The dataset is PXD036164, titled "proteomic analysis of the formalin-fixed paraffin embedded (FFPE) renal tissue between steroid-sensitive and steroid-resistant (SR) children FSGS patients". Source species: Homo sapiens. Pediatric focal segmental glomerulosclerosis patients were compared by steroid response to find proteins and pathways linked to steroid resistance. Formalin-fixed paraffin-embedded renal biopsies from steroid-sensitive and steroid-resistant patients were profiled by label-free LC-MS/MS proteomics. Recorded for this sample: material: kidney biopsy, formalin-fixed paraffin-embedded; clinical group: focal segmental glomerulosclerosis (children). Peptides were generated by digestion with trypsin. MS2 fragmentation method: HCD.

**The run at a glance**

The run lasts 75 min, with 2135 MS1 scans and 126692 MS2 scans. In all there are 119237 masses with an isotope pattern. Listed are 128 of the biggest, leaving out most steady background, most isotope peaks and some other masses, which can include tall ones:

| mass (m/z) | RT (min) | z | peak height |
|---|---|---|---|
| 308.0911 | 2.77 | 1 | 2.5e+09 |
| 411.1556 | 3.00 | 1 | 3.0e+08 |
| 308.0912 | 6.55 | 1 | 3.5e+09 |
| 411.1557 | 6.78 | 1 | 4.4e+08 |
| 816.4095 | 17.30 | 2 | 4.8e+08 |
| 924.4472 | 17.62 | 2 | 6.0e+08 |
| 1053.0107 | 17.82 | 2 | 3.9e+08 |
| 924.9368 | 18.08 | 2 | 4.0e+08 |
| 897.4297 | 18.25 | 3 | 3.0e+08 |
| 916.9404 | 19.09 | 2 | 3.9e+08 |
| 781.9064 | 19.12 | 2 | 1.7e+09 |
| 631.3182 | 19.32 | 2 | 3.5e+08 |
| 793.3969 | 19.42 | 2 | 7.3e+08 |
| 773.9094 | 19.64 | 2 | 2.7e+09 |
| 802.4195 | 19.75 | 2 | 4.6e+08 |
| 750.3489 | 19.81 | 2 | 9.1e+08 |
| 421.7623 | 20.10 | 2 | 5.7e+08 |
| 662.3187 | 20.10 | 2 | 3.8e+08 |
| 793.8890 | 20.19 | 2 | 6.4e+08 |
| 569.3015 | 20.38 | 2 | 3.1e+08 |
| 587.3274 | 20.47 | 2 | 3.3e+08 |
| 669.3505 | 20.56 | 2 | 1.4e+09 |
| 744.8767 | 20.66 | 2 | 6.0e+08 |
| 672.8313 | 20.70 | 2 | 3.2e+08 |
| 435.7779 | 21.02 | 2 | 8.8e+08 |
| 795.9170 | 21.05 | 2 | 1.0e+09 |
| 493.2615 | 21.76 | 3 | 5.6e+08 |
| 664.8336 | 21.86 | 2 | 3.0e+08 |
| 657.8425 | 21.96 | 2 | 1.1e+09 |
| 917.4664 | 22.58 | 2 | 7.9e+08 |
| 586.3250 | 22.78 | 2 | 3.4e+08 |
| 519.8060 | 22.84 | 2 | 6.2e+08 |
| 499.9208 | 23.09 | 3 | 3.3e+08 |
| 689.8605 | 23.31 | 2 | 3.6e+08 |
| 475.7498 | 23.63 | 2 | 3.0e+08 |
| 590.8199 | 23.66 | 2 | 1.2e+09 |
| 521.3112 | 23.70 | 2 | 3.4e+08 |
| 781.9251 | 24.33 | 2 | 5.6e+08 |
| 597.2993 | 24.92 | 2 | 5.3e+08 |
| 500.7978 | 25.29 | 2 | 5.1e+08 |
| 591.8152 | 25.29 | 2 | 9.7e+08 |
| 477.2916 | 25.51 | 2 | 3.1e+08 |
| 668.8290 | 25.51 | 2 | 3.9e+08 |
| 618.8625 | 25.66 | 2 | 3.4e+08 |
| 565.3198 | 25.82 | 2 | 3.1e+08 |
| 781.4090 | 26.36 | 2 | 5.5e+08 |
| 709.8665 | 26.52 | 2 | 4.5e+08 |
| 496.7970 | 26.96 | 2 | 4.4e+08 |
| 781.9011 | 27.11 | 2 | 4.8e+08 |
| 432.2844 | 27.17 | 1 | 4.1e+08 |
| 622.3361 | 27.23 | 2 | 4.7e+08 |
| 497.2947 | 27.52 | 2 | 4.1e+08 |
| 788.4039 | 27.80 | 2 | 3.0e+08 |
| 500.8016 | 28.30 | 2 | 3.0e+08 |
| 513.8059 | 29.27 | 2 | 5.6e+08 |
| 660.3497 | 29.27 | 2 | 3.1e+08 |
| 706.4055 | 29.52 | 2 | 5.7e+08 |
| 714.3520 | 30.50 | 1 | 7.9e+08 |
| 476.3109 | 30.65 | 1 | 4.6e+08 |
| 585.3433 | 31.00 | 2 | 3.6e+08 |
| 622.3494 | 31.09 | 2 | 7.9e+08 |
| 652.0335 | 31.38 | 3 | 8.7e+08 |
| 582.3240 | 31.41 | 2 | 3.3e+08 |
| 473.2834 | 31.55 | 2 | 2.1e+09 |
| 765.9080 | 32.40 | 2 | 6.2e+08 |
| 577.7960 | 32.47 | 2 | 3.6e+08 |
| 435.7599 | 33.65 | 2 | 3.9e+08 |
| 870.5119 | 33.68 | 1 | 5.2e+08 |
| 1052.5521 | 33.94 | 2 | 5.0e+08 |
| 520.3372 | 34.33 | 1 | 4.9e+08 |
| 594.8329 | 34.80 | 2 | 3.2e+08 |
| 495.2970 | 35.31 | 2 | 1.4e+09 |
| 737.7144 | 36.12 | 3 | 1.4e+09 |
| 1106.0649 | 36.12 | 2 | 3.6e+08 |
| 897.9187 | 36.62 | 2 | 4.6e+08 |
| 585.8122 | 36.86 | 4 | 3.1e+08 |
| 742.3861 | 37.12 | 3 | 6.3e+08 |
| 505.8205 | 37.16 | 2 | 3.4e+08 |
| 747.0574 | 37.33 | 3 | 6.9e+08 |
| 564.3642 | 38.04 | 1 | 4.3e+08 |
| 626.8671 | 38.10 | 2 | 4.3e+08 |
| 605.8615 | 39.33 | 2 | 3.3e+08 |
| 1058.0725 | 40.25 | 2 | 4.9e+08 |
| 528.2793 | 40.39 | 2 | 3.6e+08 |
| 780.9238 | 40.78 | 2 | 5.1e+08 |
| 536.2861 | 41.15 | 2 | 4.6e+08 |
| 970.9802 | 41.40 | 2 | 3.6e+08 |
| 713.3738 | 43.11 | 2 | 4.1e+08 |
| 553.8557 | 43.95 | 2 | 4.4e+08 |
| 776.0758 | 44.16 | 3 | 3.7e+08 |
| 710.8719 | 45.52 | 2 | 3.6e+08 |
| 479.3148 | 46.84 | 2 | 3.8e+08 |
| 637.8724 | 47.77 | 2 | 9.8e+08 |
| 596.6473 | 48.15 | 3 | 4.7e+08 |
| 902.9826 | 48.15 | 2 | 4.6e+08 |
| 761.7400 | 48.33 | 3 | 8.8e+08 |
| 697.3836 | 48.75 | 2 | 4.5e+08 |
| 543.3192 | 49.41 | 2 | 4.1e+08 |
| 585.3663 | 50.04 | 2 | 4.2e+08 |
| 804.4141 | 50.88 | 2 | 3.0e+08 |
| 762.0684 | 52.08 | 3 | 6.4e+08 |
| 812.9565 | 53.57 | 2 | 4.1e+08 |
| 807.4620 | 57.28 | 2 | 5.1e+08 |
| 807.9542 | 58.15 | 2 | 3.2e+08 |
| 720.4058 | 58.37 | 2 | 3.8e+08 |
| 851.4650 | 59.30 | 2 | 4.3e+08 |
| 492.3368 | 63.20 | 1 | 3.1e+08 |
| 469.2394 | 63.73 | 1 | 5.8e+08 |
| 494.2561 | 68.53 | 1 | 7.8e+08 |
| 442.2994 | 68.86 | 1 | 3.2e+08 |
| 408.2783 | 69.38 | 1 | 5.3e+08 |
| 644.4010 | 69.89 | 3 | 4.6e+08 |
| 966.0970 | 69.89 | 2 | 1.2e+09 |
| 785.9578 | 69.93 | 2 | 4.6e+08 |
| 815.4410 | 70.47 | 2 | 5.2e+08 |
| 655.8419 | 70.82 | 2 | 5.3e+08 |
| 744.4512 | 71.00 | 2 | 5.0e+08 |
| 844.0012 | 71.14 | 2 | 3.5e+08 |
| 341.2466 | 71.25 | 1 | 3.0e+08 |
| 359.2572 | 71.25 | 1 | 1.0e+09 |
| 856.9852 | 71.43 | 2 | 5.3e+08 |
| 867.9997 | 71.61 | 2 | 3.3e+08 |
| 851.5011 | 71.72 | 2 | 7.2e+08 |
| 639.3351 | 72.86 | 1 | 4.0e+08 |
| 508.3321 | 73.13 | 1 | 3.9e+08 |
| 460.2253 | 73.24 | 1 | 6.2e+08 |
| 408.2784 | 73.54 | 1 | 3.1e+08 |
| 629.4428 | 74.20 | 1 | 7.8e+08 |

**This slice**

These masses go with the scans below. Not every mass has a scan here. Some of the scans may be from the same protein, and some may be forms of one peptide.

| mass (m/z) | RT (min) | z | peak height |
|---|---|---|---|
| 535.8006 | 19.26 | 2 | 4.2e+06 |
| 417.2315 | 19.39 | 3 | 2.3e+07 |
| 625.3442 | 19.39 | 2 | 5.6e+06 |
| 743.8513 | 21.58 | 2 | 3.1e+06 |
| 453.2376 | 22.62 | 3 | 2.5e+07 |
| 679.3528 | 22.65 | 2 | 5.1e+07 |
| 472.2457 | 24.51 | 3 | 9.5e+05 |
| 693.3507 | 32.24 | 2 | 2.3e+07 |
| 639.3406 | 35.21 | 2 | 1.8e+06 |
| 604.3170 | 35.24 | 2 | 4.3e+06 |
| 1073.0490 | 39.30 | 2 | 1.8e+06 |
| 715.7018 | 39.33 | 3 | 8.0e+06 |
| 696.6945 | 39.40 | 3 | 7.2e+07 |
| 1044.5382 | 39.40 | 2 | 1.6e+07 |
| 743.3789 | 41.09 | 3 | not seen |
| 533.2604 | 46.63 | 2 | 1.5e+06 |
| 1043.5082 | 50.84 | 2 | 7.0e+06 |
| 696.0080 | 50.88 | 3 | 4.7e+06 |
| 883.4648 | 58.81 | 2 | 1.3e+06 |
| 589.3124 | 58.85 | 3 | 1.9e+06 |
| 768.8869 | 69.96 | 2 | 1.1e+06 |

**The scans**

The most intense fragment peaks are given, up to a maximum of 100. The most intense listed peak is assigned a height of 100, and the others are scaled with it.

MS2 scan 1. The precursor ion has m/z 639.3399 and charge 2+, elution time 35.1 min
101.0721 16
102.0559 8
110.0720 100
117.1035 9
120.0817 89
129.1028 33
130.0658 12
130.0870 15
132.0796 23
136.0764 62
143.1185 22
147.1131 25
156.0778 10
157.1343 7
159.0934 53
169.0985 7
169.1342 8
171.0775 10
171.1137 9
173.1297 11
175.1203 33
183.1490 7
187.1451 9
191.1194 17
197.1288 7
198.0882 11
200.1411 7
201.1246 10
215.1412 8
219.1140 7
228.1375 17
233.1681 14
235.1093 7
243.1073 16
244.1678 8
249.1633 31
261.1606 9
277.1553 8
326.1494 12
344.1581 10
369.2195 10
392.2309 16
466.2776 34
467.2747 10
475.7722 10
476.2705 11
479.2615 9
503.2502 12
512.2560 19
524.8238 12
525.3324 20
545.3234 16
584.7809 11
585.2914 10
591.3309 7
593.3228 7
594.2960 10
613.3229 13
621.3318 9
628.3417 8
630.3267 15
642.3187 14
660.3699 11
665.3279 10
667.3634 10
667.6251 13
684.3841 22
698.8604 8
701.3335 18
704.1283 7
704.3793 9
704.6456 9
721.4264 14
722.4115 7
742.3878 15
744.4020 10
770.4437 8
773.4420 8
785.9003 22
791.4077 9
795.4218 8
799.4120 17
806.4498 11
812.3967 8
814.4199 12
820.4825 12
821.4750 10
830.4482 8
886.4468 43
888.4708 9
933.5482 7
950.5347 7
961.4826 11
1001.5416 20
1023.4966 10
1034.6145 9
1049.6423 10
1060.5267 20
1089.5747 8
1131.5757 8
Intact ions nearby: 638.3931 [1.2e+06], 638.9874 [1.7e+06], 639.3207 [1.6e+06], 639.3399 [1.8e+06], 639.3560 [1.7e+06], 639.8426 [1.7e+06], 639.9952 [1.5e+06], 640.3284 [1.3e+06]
Putative IDs:
1. (+27.99)-LLHSDAFPPPR (likely)
Peak identities: imm H 110.0720 | imm F 120.0817 | y1 175.1203 | b3 392.2309 | y4 466.2776 | b4 479.2615 | y9-H2O 2+ 503.2502 | y9 2+ 512.2560 | b5 594.2960 | parent-H2O 2+ 630.3267 | b6 665.3279 | y6-NH3 667.3634 | y6 684.3841 | y7 799.4120 | b7 812.3967 | y8 886.4468 | y9 1023.4966

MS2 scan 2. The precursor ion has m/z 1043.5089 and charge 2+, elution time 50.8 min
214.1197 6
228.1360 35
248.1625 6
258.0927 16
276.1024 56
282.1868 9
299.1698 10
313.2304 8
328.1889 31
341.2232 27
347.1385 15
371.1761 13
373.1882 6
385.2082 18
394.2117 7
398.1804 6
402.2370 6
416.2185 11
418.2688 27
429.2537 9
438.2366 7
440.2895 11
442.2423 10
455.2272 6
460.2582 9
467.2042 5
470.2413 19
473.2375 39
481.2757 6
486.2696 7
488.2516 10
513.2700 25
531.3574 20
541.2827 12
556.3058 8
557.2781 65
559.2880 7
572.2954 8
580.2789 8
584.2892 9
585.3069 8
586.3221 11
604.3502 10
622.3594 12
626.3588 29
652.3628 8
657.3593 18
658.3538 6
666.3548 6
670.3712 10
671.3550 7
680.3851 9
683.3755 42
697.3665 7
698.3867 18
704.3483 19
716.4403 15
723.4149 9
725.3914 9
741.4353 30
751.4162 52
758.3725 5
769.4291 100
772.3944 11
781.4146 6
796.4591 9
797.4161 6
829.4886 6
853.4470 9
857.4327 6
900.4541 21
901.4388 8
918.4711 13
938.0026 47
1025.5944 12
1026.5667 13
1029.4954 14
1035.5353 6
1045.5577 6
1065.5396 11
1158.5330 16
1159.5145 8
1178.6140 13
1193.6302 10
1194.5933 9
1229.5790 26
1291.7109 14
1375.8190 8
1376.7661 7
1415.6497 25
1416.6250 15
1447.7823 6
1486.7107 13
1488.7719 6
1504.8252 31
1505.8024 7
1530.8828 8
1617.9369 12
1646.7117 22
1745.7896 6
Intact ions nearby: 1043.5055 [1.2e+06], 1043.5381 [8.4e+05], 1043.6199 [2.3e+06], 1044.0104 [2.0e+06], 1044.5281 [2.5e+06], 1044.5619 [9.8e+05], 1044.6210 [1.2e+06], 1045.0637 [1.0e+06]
Putative IDs:
1. GAVLVC(+57.02)AWAEEGADALGPDGK (confident)
Peak identities: b3 228.1360 | b4 341.2232 | y4 416.2185 | b5 440.2895 | y5-H2O 455.2272 | y5 473.2375 | y6 586.3221 | y7 657.3593 | b7 671.3550 | y8 772.3944 | b8 857.4327 | y10 900.4541 | y11 1029.4954 | y12 1158.5330 | y13 1229.5790 | y14 1415.6497 | y15 1486.7107 | y16 1646.7117 | y17 1745.7896

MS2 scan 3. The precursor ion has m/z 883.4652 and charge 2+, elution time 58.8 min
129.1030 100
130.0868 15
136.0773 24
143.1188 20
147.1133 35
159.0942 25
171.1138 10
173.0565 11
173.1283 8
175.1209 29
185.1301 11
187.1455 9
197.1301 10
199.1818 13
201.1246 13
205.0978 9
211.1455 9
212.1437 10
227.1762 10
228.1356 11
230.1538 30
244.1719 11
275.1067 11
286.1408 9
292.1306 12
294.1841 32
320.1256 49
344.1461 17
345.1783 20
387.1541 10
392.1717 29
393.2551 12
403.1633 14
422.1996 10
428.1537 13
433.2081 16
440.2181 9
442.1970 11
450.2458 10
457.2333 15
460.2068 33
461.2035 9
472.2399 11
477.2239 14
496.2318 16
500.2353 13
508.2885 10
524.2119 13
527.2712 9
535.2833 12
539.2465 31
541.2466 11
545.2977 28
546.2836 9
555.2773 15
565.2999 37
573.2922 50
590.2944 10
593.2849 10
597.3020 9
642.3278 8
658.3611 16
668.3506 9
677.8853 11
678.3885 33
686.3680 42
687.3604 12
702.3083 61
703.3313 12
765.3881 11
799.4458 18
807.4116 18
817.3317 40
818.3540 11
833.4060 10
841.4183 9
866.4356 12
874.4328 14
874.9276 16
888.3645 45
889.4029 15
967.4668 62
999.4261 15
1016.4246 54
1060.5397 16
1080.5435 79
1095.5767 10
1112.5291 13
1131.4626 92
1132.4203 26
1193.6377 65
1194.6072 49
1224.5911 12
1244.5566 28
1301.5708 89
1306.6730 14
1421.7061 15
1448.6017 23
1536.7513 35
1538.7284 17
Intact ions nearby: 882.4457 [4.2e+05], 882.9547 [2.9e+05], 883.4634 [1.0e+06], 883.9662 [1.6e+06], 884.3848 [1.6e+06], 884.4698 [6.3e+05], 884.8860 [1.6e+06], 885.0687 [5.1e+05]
Putative IDs:
1. TKDDIIIC(+57.02)EIGDVFK (confident)
Peak identities: y1-H2O 129.1030 | y1-NH3 130.0868 | y1 147.1133 | b2 230.1538 | internal IGD 286.1408 | y2 294.1841 | internal DDI 344.1461 | b3 345.1783 | y3 393.2551 | internal IC(+57.02)E 403.1633 | b4-H2O 442.1970 | internal DDII 457.2333 | b4 460.2068 | internal KDDI 472.2399 | a5 545.2977 | b5-H2O 555.2773 | y5 565.2999 | b5 573.2922 | b6-H2O 668.3506 | y6 678.3885 | b6 686.3680 | b7 799.4458 | y7 807.4116 | parent-NH3 2+ 874.9276 | y8 967.4668 | y9 1080.5435 | y10 1193.6377 | y12 1421.7061 | y13 1536.7513
Looks chimeric with: DGFFGLDQADYFGC(+57.02)R (2+, m/z 884.38): b2 173.0565 | y1 175.1209 | b3 320.1256 | y3 392.1717 | y5 702.3083 | y6 817.3317 | y7 888.3645 | y8 1016.4246 | y9 1131.4626 | y11 1301.5708

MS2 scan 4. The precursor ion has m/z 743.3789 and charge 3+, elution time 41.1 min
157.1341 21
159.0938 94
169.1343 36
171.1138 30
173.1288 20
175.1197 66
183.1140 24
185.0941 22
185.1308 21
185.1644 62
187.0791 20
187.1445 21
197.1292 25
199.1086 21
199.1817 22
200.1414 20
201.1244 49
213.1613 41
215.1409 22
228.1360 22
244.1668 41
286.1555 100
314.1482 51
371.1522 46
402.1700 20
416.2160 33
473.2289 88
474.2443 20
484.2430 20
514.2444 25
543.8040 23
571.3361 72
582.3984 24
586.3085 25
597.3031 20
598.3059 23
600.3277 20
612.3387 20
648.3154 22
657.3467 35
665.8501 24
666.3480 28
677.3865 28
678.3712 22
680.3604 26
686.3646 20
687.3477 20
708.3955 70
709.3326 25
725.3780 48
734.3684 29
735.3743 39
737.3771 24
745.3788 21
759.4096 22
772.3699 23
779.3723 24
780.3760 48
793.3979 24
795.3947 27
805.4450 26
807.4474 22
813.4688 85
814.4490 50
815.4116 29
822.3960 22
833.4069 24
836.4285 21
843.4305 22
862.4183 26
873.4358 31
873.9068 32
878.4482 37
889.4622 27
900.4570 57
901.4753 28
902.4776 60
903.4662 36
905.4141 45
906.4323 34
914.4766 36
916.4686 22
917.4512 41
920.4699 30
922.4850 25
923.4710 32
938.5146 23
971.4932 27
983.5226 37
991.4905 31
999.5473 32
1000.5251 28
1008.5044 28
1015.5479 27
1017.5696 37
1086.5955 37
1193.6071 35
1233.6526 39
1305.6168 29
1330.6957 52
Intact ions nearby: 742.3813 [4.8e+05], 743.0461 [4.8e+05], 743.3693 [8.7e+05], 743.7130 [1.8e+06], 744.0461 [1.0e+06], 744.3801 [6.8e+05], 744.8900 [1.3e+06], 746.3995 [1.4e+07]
Against scan 2, the neutral mass is about 142.11 Da heavier. The peaks in common include scan 2's y4, y5, y6, y7 and y10. Moved by the same mass: scan 2's b5 to 582.3984 (b6 here), b7 to 813.4688 (b8 here), b8 to 999.5473 (b9 here).
Putative IDs:
1. K(+14.02)GAVLVC(+57.02)AWAEEGADALGPDGK (probable)
Peak identities: imm W 159.0938 | b2-NH3 183.1140 | b2 200.1414 | y4 416.2160 | y5 473.2289 | b6 582.3984 | y6 586.3085 | b11 2+ 600.3277 | y7 657.3467 | parent-H2O 3+ 737.3771 | y8 772.3699 | b8 813.4688 | y9 843.4305 | b17 2+ 878.4482 | y10 900.4570 | b9 999.5473

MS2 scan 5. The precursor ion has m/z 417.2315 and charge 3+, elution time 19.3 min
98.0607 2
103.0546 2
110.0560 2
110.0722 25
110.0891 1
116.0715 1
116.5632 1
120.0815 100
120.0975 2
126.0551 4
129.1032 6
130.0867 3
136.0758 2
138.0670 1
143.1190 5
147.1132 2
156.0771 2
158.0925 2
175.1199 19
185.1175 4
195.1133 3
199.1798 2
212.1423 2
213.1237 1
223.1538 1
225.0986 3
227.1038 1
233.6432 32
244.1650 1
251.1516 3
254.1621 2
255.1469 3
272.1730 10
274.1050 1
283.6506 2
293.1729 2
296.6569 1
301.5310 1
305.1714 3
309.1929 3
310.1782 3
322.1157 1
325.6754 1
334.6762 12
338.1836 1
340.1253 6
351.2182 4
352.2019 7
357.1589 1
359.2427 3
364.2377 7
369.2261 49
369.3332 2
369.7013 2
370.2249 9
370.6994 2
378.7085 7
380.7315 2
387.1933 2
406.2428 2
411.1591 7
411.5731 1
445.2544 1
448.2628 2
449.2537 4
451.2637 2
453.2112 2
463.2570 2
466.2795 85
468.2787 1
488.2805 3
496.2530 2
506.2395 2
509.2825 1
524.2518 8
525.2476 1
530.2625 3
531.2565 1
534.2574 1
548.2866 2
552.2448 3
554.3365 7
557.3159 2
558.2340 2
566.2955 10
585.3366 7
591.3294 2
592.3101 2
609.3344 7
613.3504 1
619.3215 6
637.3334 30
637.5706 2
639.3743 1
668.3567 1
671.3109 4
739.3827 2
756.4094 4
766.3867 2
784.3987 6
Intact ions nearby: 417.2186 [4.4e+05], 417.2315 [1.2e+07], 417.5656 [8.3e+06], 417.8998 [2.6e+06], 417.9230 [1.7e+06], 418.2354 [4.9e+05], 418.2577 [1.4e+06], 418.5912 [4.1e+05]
Putative IDs:
1. LLHSDAFPPPR (confident)
Peak identities: imm H 110.0722 | imm F 120.0815 | y1-NH3 158.0925 | y1 175.1199 | y3 2+ 185.1175 | internal PP 195.1133 | a2 199.1798 | internal HS 225.0986 | y4 2+ 233.6432 | internal LH 251.1516 | y2-H2O 254.1621 | y2-NH3 255.1469 | y2 272.1730 | internal SDA 274.1050 | b5 2+ 283.6506 | internal HSD-H2O 322.1157 | internal LHS 338.1836 | internal HSD 340.1253 | y3-H2O 351.2182 | y3-NH3 352.2019 | b3 364.2377 | y3 369.2261 | y4-NH3 449.2537 | b4 451.2637 | internal LHSD 453.2112 | y4 466.2795 | b5-H2O 548.2866 | b5 566.2955 | a6 609.3344 | y5 613.3504 | b6-H2O 619.3215 | b6 637.3334 | a7 756.4094 | b7-H2O 766.3867 | b7 784.3987

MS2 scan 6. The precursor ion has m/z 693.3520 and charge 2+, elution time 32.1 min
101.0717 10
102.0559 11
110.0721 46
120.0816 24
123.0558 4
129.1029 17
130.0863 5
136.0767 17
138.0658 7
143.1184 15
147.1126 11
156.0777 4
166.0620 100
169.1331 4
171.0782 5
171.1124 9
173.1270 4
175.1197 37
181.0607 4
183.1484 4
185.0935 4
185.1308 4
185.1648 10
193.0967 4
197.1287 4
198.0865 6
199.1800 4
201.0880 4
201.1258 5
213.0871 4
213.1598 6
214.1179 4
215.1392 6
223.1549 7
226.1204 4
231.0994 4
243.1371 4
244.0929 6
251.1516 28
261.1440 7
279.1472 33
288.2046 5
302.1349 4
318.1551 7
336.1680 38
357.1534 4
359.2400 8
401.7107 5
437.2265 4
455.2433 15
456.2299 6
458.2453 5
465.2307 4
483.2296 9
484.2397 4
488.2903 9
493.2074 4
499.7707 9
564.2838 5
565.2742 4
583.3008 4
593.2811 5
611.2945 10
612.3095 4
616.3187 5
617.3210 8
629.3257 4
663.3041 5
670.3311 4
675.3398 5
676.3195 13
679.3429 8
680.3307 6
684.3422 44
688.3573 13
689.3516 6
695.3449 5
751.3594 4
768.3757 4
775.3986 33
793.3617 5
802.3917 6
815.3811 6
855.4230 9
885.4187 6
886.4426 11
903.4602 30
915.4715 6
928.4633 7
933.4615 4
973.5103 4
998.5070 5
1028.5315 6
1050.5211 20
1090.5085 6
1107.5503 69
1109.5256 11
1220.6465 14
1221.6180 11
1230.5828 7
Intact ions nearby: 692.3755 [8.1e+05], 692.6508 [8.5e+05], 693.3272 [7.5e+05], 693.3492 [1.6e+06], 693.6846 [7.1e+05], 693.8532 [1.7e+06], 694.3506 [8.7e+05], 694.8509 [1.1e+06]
Putative IDs:
1. (+27.99)-HLGFQSAEEALR (probable)
Peak identities: imm Q 101.0717 | imm E 102.0559 | imm H 110.0721 | imm F 120.0816 | a1 138.0658 | internal LG-CO 143.1184 | b1 166.0620 | internal LG 171.1124 | y1 175.1197 | internal AL 185.1308 | internal AE 201.0880 | a2 251.1516 | b2 279.1472 | y2 288.2046 | b3-H2O 318.1551 | b3 336.1680 | y3 359.2400 | a4 455.2433 | b4-H2O 465.2307 | b4 483.2296 | y4 488.2903 | a5 583.3008 | b5-H2O 593.2811 | b5 611.2945 | y5 617.3210 | parent-H2O 2+ 684.3422 | y6 688.3573 | b7-H2O 751.3594 | y7 775.3986 | y8-NH3 886.4426 | y8 903.4602 | y9 1050.5211 | y10-NH3 1090.5085 | y10 1107.5503 | y11 1220.6465

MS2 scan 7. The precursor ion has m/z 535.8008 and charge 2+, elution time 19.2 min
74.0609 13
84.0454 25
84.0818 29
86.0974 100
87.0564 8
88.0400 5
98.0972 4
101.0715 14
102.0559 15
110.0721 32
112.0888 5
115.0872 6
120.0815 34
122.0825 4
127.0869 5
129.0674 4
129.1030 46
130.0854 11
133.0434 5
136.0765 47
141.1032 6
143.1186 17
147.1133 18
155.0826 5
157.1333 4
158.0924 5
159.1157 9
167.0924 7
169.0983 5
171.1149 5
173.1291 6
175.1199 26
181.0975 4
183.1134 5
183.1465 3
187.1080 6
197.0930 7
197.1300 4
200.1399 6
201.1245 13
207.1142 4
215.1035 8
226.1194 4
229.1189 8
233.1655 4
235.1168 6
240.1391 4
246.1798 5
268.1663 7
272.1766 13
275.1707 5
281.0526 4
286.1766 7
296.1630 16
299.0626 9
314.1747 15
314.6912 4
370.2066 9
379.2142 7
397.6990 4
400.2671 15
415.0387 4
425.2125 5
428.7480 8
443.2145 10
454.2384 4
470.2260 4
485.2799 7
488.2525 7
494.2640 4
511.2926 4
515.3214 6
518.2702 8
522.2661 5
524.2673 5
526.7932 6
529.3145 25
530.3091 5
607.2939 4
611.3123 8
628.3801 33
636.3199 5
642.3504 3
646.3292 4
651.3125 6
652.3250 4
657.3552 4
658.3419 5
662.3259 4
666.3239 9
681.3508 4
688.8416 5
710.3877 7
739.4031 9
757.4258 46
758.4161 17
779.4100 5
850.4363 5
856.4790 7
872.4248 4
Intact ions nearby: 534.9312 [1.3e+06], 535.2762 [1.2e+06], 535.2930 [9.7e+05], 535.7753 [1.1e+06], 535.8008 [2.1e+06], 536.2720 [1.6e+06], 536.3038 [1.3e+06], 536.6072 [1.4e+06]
Putative IDs:
1. (+27.99)-VSVEVEKPR (probable)
Peak identities: imm E-H2O 84.0454 | imm K-NH3 84.0818 | imm E 102.0559 | imm R-NH3 112.0888 | y1-NH3 158.0924 | y1 175.1199 | a2 187.1080 | b2-H2O 197.0930 | b2 215.1035 | y2 272.1766 | a3 286.1766 | b3-H2O 296.1630 | b3 314.1747 | y5 2+ 314.6912 | y6-H2O 2+ 370.2066 | y6 2+ 379.2142 | y3 400.2671 | y7 2+ 428.7480 | b4 443.2145 | y4-H2O 511.2926 | b5-H2O 524.2673 | parent-H2O 2+ 526.7932 | y4 529.3145 | y5 628.3801 | y6-H2O 739.4031 | y6 757.4258 | y7 856.4790

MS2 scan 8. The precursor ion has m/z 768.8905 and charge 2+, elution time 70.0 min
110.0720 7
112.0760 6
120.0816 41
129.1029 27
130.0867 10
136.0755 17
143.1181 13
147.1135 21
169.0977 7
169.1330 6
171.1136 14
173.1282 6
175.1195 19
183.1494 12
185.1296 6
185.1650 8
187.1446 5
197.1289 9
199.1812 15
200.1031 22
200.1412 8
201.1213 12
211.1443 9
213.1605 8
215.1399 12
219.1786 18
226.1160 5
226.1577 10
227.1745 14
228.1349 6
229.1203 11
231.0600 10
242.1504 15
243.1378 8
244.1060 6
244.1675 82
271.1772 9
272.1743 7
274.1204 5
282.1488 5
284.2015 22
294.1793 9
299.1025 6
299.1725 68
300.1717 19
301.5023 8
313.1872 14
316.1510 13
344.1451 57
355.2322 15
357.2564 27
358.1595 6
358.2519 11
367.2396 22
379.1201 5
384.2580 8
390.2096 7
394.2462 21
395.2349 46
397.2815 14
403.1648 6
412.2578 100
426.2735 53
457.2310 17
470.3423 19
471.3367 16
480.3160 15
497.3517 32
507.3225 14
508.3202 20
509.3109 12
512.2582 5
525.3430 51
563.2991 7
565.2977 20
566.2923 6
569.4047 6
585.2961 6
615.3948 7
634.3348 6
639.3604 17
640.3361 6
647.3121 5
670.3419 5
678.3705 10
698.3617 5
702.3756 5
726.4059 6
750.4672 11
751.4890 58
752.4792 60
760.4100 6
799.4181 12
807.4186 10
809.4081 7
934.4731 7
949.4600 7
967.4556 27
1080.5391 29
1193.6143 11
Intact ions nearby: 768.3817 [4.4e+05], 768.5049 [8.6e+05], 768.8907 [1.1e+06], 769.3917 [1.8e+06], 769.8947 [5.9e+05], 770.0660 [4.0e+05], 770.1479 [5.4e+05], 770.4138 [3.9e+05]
Against scan 3, this peptide measures about 229.15 Da lighter. Shared peaks include scan 3's y1, y2, y5, y7, y8, y9 and y10. Shifted by that mass: that scan's b4 to 231.0600 (b2 here), b5 to 344.1451 (b3 here).
Putative IDs:
1. DDIIIC(+57.02)EIGDVFK (confident)
Peak identities: imm F 120.0816 | y1-H2O 129.1029 | y1-NH3 130.0867 | y1 147.1135 | b2 231.0600 | y2 294.1793 | a3 316.1510 | b3 344.1451 | b4 457.2310 | y5 565.2977 | y6 678.3705 | y12-H2O 2+ 702.3756 | y7 807.4186 | y8-H2O 949.4600 | y8 967.4556 | y9 1080.5391 | y10 1193.6143

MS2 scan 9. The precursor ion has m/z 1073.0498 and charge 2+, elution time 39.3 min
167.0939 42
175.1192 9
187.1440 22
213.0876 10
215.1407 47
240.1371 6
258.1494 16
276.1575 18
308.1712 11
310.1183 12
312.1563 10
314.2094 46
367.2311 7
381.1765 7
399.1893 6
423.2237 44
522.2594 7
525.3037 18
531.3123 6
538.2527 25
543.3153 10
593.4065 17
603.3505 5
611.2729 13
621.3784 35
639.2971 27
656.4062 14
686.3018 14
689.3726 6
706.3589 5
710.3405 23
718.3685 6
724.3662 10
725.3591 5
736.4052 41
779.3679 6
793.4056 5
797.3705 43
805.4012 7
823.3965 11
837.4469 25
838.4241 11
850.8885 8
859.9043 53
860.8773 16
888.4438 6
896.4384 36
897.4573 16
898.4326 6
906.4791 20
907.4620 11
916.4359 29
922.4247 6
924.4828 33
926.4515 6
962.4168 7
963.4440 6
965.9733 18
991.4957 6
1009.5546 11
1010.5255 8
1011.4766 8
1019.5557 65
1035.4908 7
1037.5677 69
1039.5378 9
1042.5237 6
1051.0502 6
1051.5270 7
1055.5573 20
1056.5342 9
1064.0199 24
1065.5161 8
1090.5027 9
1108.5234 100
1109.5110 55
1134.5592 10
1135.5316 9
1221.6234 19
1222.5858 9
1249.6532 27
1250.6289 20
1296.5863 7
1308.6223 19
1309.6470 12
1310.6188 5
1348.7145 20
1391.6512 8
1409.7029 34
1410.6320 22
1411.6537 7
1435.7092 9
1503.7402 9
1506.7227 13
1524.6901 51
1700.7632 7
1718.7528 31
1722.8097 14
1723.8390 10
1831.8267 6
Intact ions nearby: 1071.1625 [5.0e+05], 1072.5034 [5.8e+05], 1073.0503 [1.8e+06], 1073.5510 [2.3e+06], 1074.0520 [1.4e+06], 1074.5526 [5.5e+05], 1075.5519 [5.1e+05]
Putative IDs:
1. TIVLH(+57.02)DTSLPDVSATDFEK (probable)
Peak identities: a2 187.1440 | internal PD 213.0876 | b2 215.1407 | y2-H2O 258.1494 | y2 276.1575 | internal LH(+57.02) 308.1712 | internal H(+57.02)D 310.1183 | internal PDV 312.1563 | b3 314.2094 | internal PDVS 399.1893 | y3 423.2237 | y4 538.2527 | b5-H2O 603.3505 | b5 621.3784 | y5 639.2971 | y6 710.3405 | b13 2+ 718.3685 | b6 736.4052 | y7-H2O 779.3679 | y7 797.3705 | b7 837.4469 | y15-H2O 2+ 850.8885 | y15 2+ 859.9043 | y8 896.4384 | b8-H2O 906.4791 | y16 2+ 916.4359 | b8 924.4828 | b17-H2O 2+ 926.4515 | y17 2+ 965.9733 | y9 1011.4766 | b9-H2O 1019.5557 | b9 1037.5677 | parent-H2O 2+ 1064.0199 | y10-H2O 1090.5027 | y10 1108.5234 | y11 1221.6234 | b11 1249.6532 | y12 1308.6223 | b12 1348.7145 | y13-H2O 1391.6512 | y13 1409.7029 | y14-H2O 1506.7227 | y14 1524.6901 | y15-H2O 1700.7632 | y15 1718.7528

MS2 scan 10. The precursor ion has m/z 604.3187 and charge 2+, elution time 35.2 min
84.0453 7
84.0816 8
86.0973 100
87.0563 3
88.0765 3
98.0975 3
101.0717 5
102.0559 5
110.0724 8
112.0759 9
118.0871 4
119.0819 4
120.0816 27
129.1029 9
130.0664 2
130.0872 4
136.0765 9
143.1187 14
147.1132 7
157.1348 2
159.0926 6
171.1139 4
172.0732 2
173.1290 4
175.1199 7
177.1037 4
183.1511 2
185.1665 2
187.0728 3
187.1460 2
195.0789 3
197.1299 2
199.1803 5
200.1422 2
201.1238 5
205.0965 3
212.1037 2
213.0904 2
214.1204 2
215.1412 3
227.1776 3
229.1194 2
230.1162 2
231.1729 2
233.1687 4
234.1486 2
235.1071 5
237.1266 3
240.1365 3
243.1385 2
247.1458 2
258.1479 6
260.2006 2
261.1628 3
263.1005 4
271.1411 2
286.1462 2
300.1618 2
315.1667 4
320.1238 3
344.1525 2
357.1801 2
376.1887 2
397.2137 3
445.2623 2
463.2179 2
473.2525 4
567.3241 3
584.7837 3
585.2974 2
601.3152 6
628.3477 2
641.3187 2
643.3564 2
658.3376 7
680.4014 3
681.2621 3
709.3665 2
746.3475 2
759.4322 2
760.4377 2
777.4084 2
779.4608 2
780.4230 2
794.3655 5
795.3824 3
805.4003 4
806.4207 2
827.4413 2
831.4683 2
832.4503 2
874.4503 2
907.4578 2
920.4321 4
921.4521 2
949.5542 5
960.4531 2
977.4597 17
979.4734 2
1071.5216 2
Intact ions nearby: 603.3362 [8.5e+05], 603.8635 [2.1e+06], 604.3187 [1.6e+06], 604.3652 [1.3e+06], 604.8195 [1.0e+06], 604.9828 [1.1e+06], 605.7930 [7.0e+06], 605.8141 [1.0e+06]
Putative IDs:
1. K(+14.02)C(+57.02)GLQGFDGIV (likely)
Peak identities: imm Q-NH3 84.0453 | imm L/I 86.0973 | imm Q 101.0717 | y1 118.0871 | imm F 120.0816 | y2 231.1729 | internal GFD 320.1238 | a4 445.2623 | b4 473.2525 | b5 601.3152 | b6-NH3 641.3187 | b6 658.3376 | a7 777.4084 | b7 805.4003 | b8 920.4321 | b9 977.4597

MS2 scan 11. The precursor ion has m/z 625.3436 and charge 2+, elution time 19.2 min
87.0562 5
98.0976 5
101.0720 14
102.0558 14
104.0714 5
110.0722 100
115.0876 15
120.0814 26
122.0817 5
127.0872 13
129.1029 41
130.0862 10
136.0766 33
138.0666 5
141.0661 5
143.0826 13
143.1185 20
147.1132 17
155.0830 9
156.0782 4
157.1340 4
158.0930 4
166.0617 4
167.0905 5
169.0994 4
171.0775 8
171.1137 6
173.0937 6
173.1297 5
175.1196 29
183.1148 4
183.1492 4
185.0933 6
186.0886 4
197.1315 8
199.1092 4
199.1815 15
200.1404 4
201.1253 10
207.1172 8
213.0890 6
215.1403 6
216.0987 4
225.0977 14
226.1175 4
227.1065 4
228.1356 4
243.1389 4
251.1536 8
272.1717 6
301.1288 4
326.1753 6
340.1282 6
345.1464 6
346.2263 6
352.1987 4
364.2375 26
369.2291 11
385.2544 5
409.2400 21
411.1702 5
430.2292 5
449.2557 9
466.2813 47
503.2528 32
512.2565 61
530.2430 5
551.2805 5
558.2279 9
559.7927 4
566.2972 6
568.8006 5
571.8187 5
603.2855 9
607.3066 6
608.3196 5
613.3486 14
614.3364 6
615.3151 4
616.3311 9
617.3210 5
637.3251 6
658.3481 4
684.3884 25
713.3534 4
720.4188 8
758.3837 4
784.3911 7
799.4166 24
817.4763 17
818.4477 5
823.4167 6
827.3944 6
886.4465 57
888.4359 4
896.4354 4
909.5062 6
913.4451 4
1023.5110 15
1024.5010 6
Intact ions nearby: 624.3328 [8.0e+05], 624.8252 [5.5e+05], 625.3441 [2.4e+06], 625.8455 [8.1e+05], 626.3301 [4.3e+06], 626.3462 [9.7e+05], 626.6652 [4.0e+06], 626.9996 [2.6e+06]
Same neutral mass as scan 5, at another charge and at about the same time. Recurring here: that scan's b3, b5, y1, y2, y3, y4 and y5.
Putative IDs:
1. LLHSDAFPPPR (confident)
Peak identities: imm H 110.0722 | imm F 120.0814 | y1-NH3 158.0930 | y1 175.1196 | a2 199.1815 | internal HS 225.0977 | internal LH 251.1536 | y2 272.1717 | internal HSD 340.1282 | b3-H2O 346.2263 | y3-NH3 352.1987 | b3 364.2375 | y3 369.2291 | y4-NH3 449.2557 | y4 466.2813 | y9-H2O 2+ 503.2528 | y9 2+ 512.2565 | y10-H2O 2+ 559.7927 | b5 566.2972 | y10 2+ 568.8006 | y5 613.3486 | parent-H2O 2+ 616.3311 | y6 684.3884 | y7 799.4166 | y8 886.4465 | y9 1023.5110

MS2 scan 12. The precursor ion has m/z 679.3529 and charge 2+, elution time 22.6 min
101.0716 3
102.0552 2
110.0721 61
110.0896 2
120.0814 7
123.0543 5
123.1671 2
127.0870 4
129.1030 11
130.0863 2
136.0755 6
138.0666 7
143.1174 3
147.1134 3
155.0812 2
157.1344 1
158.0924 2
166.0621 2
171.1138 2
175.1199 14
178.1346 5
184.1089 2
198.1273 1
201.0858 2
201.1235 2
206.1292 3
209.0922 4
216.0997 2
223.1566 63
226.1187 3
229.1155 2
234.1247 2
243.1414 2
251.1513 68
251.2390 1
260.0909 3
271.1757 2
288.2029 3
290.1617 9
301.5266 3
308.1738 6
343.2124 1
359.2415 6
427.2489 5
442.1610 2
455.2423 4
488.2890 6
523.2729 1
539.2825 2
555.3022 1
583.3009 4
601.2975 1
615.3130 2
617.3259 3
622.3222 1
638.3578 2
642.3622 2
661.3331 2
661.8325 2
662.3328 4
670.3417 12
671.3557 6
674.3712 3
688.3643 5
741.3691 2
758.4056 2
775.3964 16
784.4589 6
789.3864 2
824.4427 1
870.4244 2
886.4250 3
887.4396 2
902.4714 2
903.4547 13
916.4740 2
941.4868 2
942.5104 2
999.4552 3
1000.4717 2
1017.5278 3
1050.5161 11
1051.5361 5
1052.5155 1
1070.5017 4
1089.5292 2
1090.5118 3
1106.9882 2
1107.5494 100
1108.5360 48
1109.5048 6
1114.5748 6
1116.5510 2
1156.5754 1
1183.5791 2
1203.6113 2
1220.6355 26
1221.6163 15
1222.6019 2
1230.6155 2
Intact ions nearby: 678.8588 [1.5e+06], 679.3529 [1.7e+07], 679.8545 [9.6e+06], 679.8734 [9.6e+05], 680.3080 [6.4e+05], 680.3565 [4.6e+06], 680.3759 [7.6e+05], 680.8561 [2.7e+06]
Compared with scan 6, this peptide measures about 28.00 Da lighter. Recurring here: that scan's y4, y5, y6, y7, y8, y9, y10 and y11. Moved by the same mass: that scan's b2 to 251.1513, b3 to 308.1738, b4 to 455.2423, b5 to 583.3009.
Putative IDs:
1. HLGFQSAEEALR (confident)
Peak identities: imm Q 101.0716 | imm E 102.0552 | imm H 110.0721 | imm F 120.0814 | internal LG-CO 143.1174 | y1-NH3 158.0924 | internal LG 171.1138 | y1 175.1199 | internal AE 201.0858 | internal QS 216.0997 | a2 223.1566 | b2 251.1513 | y2-NH3 271.1757 | y2 288.2029 | b3-H2O 290.1617 | b3 308.1738 | y3 359.2415 | a4 427.2489 | b4 455.2423 | y4 488.2890 | a5 555.3022 | b5 583.3009 | y5 617.3259 | b6 670.3417 | y6 688.3643 | b7 741.3691 | y7 775.3964 | b8 870.4244 | y8-NH3 886.4250 | y8 903.4547 | b9 999.4552 | y9 1050.5161 | b10 1070.5017 | y10-H2O 1089.5292 | y10-NH3 1090.5118 | y10 1107.5494 | b11 1183.5791 | y11-NH3 1203.6113 | y11 1220.6355

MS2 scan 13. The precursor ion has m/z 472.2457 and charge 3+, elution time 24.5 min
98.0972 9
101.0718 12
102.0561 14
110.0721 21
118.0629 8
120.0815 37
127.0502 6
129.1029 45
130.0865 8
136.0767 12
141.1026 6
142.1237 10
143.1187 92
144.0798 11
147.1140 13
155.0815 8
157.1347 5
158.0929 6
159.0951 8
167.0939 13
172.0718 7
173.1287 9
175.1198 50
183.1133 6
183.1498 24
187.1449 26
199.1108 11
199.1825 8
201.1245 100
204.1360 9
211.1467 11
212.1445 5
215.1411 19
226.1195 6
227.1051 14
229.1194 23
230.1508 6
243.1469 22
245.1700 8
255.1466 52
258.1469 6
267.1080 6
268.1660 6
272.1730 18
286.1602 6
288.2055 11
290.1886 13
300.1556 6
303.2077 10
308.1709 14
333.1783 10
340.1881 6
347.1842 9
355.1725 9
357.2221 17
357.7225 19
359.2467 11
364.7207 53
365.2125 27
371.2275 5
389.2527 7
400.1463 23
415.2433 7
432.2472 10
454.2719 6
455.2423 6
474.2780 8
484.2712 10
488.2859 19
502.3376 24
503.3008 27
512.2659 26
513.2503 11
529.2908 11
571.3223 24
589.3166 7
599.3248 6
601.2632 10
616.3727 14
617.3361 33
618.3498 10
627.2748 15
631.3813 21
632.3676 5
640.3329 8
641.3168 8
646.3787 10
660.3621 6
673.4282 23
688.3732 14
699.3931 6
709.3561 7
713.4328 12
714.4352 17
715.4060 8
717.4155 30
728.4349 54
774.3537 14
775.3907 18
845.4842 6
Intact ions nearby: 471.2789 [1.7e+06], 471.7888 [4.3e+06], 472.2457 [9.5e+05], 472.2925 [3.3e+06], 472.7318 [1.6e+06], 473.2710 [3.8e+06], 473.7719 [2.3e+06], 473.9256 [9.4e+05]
Putative IDs:
1. H(+57.02)LGFQSAEEALR (possible)
2. (+57.02)-HLGFQSAEEALR (unlikely)
Peak identities, taking the likeliest candidate: imm Q 101.0718 | imm E 102.0561 | imm H 110.0721 | imm F 120.0815 | y1-NH3 158.0929 | a1 167.0939 | y1 175.1198 | y2 288.2055 | y5-H2O 2+ 300.1556 | b2 308.1709 | b3-H2O 347.1842 | b6-H2O 2+ 355.1725 | y3 359.2467 | a4 484.2712 | y4 488.2859 | b4 512.2659 | y5-H2O 599.3248 | y5 617.3361 | b5 640.3329 | y6 688.3732 | b6-H2O 709.3561 | y7 775.3907

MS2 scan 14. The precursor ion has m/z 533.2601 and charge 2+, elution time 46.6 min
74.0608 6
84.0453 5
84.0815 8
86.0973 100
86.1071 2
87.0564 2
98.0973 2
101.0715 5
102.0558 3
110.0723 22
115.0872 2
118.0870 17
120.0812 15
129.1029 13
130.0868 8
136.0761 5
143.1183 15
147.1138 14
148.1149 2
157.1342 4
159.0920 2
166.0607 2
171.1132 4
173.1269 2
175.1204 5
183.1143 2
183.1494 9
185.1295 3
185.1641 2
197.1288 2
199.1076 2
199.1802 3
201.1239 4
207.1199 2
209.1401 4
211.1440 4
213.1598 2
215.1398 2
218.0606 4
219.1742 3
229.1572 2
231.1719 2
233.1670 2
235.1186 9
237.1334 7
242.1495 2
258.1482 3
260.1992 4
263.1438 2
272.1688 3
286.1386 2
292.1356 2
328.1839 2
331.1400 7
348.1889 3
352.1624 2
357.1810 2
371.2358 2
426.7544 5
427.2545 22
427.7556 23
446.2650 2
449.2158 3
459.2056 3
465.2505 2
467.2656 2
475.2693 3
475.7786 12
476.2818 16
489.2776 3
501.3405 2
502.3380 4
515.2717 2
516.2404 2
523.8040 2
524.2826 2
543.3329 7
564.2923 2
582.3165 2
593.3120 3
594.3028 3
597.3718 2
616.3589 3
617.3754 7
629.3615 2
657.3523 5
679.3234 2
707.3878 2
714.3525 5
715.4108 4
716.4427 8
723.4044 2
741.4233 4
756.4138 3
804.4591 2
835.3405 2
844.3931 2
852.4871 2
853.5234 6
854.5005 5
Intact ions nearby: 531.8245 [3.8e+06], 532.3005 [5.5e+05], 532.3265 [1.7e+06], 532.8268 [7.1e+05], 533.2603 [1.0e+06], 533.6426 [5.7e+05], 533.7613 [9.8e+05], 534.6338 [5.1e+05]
Putative IDs:
1. C(+57.02)GLQGFDGIV (confident)
Peak identities: imm Q-NH3 84.0453 | imm L/I 86.0973 | imm Q 101.0715 | y1 118.0870 | imm F 120.0812 | y2-H2O 213.1598 | b2 218.0606 | y2 231.1719 | b4 459.2056 | b8 835.3405

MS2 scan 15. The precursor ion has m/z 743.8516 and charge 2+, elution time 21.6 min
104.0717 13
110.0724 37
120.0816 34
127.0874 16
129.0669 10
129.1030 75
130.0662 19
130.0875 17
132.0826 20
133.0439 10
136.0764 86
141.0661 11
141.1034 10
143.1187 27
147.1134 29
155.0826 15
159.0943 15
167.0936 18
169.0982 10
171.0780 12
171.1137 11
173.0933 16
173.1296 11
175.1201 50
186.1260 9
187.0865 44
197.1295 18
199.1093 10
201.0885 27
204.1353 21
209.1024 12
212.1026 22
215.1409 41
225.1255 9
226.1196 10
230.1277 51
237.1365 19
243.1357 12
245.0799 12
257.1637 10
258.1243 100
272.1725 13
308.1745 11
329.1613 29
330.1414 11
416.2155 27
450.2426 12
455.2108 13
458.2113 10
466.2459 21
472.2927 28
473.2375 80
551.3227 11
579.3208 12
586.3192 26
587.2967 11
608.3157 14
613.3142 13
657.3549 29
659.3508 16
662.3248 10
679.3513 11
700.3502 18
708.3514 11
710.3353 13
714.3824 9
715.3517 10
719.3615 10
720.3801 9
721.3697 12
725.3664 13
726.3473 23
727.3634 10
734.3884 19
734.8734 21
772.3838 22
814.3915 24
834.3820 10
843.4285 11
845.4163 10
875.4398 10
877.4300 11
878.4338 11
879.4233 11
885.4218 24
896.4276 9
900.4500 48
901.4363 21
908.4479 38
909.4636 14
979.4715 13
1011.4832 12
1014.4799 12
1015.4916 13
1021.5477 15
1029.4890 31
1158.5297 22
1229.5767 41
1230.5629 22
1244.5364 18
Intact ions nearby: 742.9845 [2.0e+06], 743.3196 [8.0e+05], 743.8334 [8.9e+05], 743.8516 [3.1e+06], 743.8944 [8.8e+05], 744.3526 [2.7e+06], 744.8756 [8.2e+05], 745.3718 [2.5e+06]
Relative to scan 2, this peptide measures about 599.31 Da lighter. Recurring here: scan 2's y5, y6, y7, y8, y10, y11, y12 and y13. Shifted by that mass: scan 2's b8 to 258.1243 (b2 here).
Putative IDs:
1. AWAEEGADALGPDGK (confident)
Peak identities: y1-H2O 129.1030 | y1-NH3 130.0875 | y1 147.1134 | imm W 159.0943 | y2-H2O 186.1260 | y2 204.1353 | a2 230.1277 | b2 258.1243 | b3 329.1613 | y4 416.2155 | b4 458.2113 | y5 473.2375 | y6 586.3192 | y7 657.3549 | y8 772.3838 | y9 843.4285 | y10 900.4500 | y11-H2O 1011.4832 | y11 1029.4890 | y12 1158.5297 | y13 1229.5767

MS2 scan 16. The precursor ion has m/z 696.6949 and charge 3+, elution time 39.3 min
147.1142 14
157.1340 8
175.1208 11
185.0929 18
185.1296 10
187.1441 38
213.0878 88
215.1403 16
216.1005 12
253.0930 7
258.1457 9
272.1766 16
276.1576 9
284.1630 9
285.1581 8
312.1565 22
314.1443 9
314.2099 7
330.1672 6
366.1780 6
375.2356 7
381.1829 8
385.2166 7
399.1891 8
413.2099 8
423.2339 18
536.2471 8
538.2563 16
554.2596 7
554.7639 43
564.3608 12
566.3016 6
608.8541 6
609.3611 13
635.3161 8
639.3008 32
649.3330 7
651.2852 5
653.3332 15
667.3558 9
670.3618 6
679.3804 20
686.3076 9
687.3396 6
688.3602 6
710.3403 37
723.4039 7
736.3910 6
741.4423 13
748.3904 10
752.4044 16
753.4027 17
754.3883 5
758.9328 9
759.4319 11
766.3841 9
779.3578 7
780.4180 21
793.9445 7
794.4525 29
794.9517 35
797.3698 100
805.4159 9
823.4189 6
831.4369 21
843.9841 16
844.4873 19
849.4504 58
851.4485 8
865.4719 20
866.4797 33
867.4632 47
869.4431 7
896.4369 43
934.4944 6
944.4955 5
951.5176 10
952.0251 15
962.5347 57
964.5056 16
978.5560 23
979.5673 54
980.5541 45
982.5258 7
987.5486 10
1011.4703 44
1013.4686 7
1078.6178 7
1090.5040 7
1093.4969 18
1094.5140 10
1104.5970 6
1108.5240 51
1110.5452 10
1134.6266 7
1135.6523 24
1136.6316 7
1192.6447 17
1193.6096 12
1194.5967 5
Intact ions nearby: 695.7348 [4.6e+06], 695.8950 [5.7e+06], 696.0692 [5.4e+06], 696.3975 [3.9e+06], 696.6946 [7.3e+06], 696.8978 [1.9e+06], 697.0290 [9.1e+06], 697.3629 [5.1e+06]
Against scan 9, the neutral mass is about 57.02 Da lighter. Shared peaks include that scan's y3, y4, y5, y6, y7, y8, y9 and y10. Moved by the same mass: that scan's b5 to 564.3608, b6 to 679.3804, b7 to 780.4180, b8 to 867.4632, b9 to 980.5541.
Putative IDs:
1. TIVLHDTSLPDVSATDFEK (confident)
Peak identities: y1 147.1142 | internal PD-CO 185.0929 | a2 187.1441 | internal PD 213.0878 | b2 215.1403 | internal HD 253.0930 | y2-H2O 258.1457 | y2 276.1576 | internal PDV 312.1565 | b3 314.2099 | internal LHD 366.1780 | y7 2+ 399.1891 | y3 423.2339 | y4 538.2563 | y10 2+ 554.7639 | b5 564.3608 | y5 639.3008 | b6 679.3804 | y6 710.3403 | y7-H2O 779.3578 | b7 780.4180 | y7 797.3698 | b8-H2O 849.4504 | b8 867.4632 | y8 896.4369 | b9-H2O 962.5347 | b9 980.5541 | y9 1011.4703 | y10-H2O 1090.5040 | y10 1108.5240 | b11 1192.6447

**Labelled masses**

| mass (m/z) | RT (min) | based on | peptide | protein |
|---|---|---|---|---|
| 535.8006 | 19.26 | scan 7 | (+27.99)-VSVEVEKPR | KHK |
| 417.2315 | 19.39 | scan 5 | LLHSDAFPPPR | KHK |
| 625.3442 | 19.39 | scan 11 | LLHSDAFPPPR | KHK |
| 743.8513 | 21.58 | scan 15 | AWAEEGADALGPDGK | KHK |
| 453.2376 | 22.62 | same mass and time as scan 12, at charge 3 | HLGFQSAEEALR | KHK |
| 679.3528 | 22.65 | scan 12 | HLGFQSAEEALR | KHK |
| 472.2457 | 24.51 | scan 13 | H(+57.02)LGFQSAEEALR (only a guess) | KHK, if the peptide is right |
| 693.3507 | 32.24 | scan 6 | (+27.99)-HLGFQSAEEALR | KHK |
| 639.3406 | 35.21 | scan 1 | (+27.99)-LLHSDAFPPPR (uncertain) | KHK, if the peptide is right |
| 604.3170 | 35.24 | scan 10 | K(+14.02)C(+57.02)GLQGFDGIV (uncertain) | KHK, if the peptide is right |
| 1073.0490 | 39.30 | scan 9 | TIVLH(+57.02)DTSLPDVSATDFEK | KHK |
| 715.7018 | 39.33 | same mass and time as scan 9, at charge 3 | TIVLH(+57.02)DTSLPDVSATDFEK | KHK |
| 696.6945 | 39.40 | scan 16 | TIVLHDTSLPDVSATDFEK | KHK |
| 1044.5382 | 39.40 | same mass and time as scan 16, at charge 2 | TIVLHDTSLPDVSATDFEK | KHK |
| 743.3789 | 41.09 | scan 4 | K(+14.02)GAVLVC(+57.02)AWAEEGADALGPDGK | KHK |
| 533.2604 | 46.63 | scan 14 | C(+57.02)GLQGFDGIV | KHK |
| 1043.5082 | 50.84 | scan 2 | GAVLVC(+57.02)AWAEEGADALGPDGK | KHK |
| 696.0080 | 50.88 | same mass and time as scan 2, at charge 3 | GAVLVC(+57.02)AWAEEGADALGPDGK | KHK |
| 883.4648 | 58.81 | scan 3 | TKDDIIIC(+57.02)EIGDVFK | SAMM50 |
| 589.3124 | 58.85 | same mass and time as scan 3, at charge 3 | TKDDIIIC(+57.02)EIGDVFK | SAMM50 |
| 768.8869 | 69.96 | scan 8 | DDIIIC(+57.02)EIGDVFK | SAMM50 |

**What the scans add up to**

- Scans 2, 4, 5, 6, 7, 9, 11, 12, 14, 15 and 16: 8 peptides of Ketohexokinase (KHK, P50053). These scans cover residues 109-127, 168-176, 198-209, 217-249 and 289-298 of its 298 residues. Scans 1, 10 and 13 may belong here too.
- Scans 3 and 8: 2 peptides of Sorting and assembly machinery component 50 homolog (SAMM50, Q9Y512). These scans cover residues 58-72 of its 469 residues.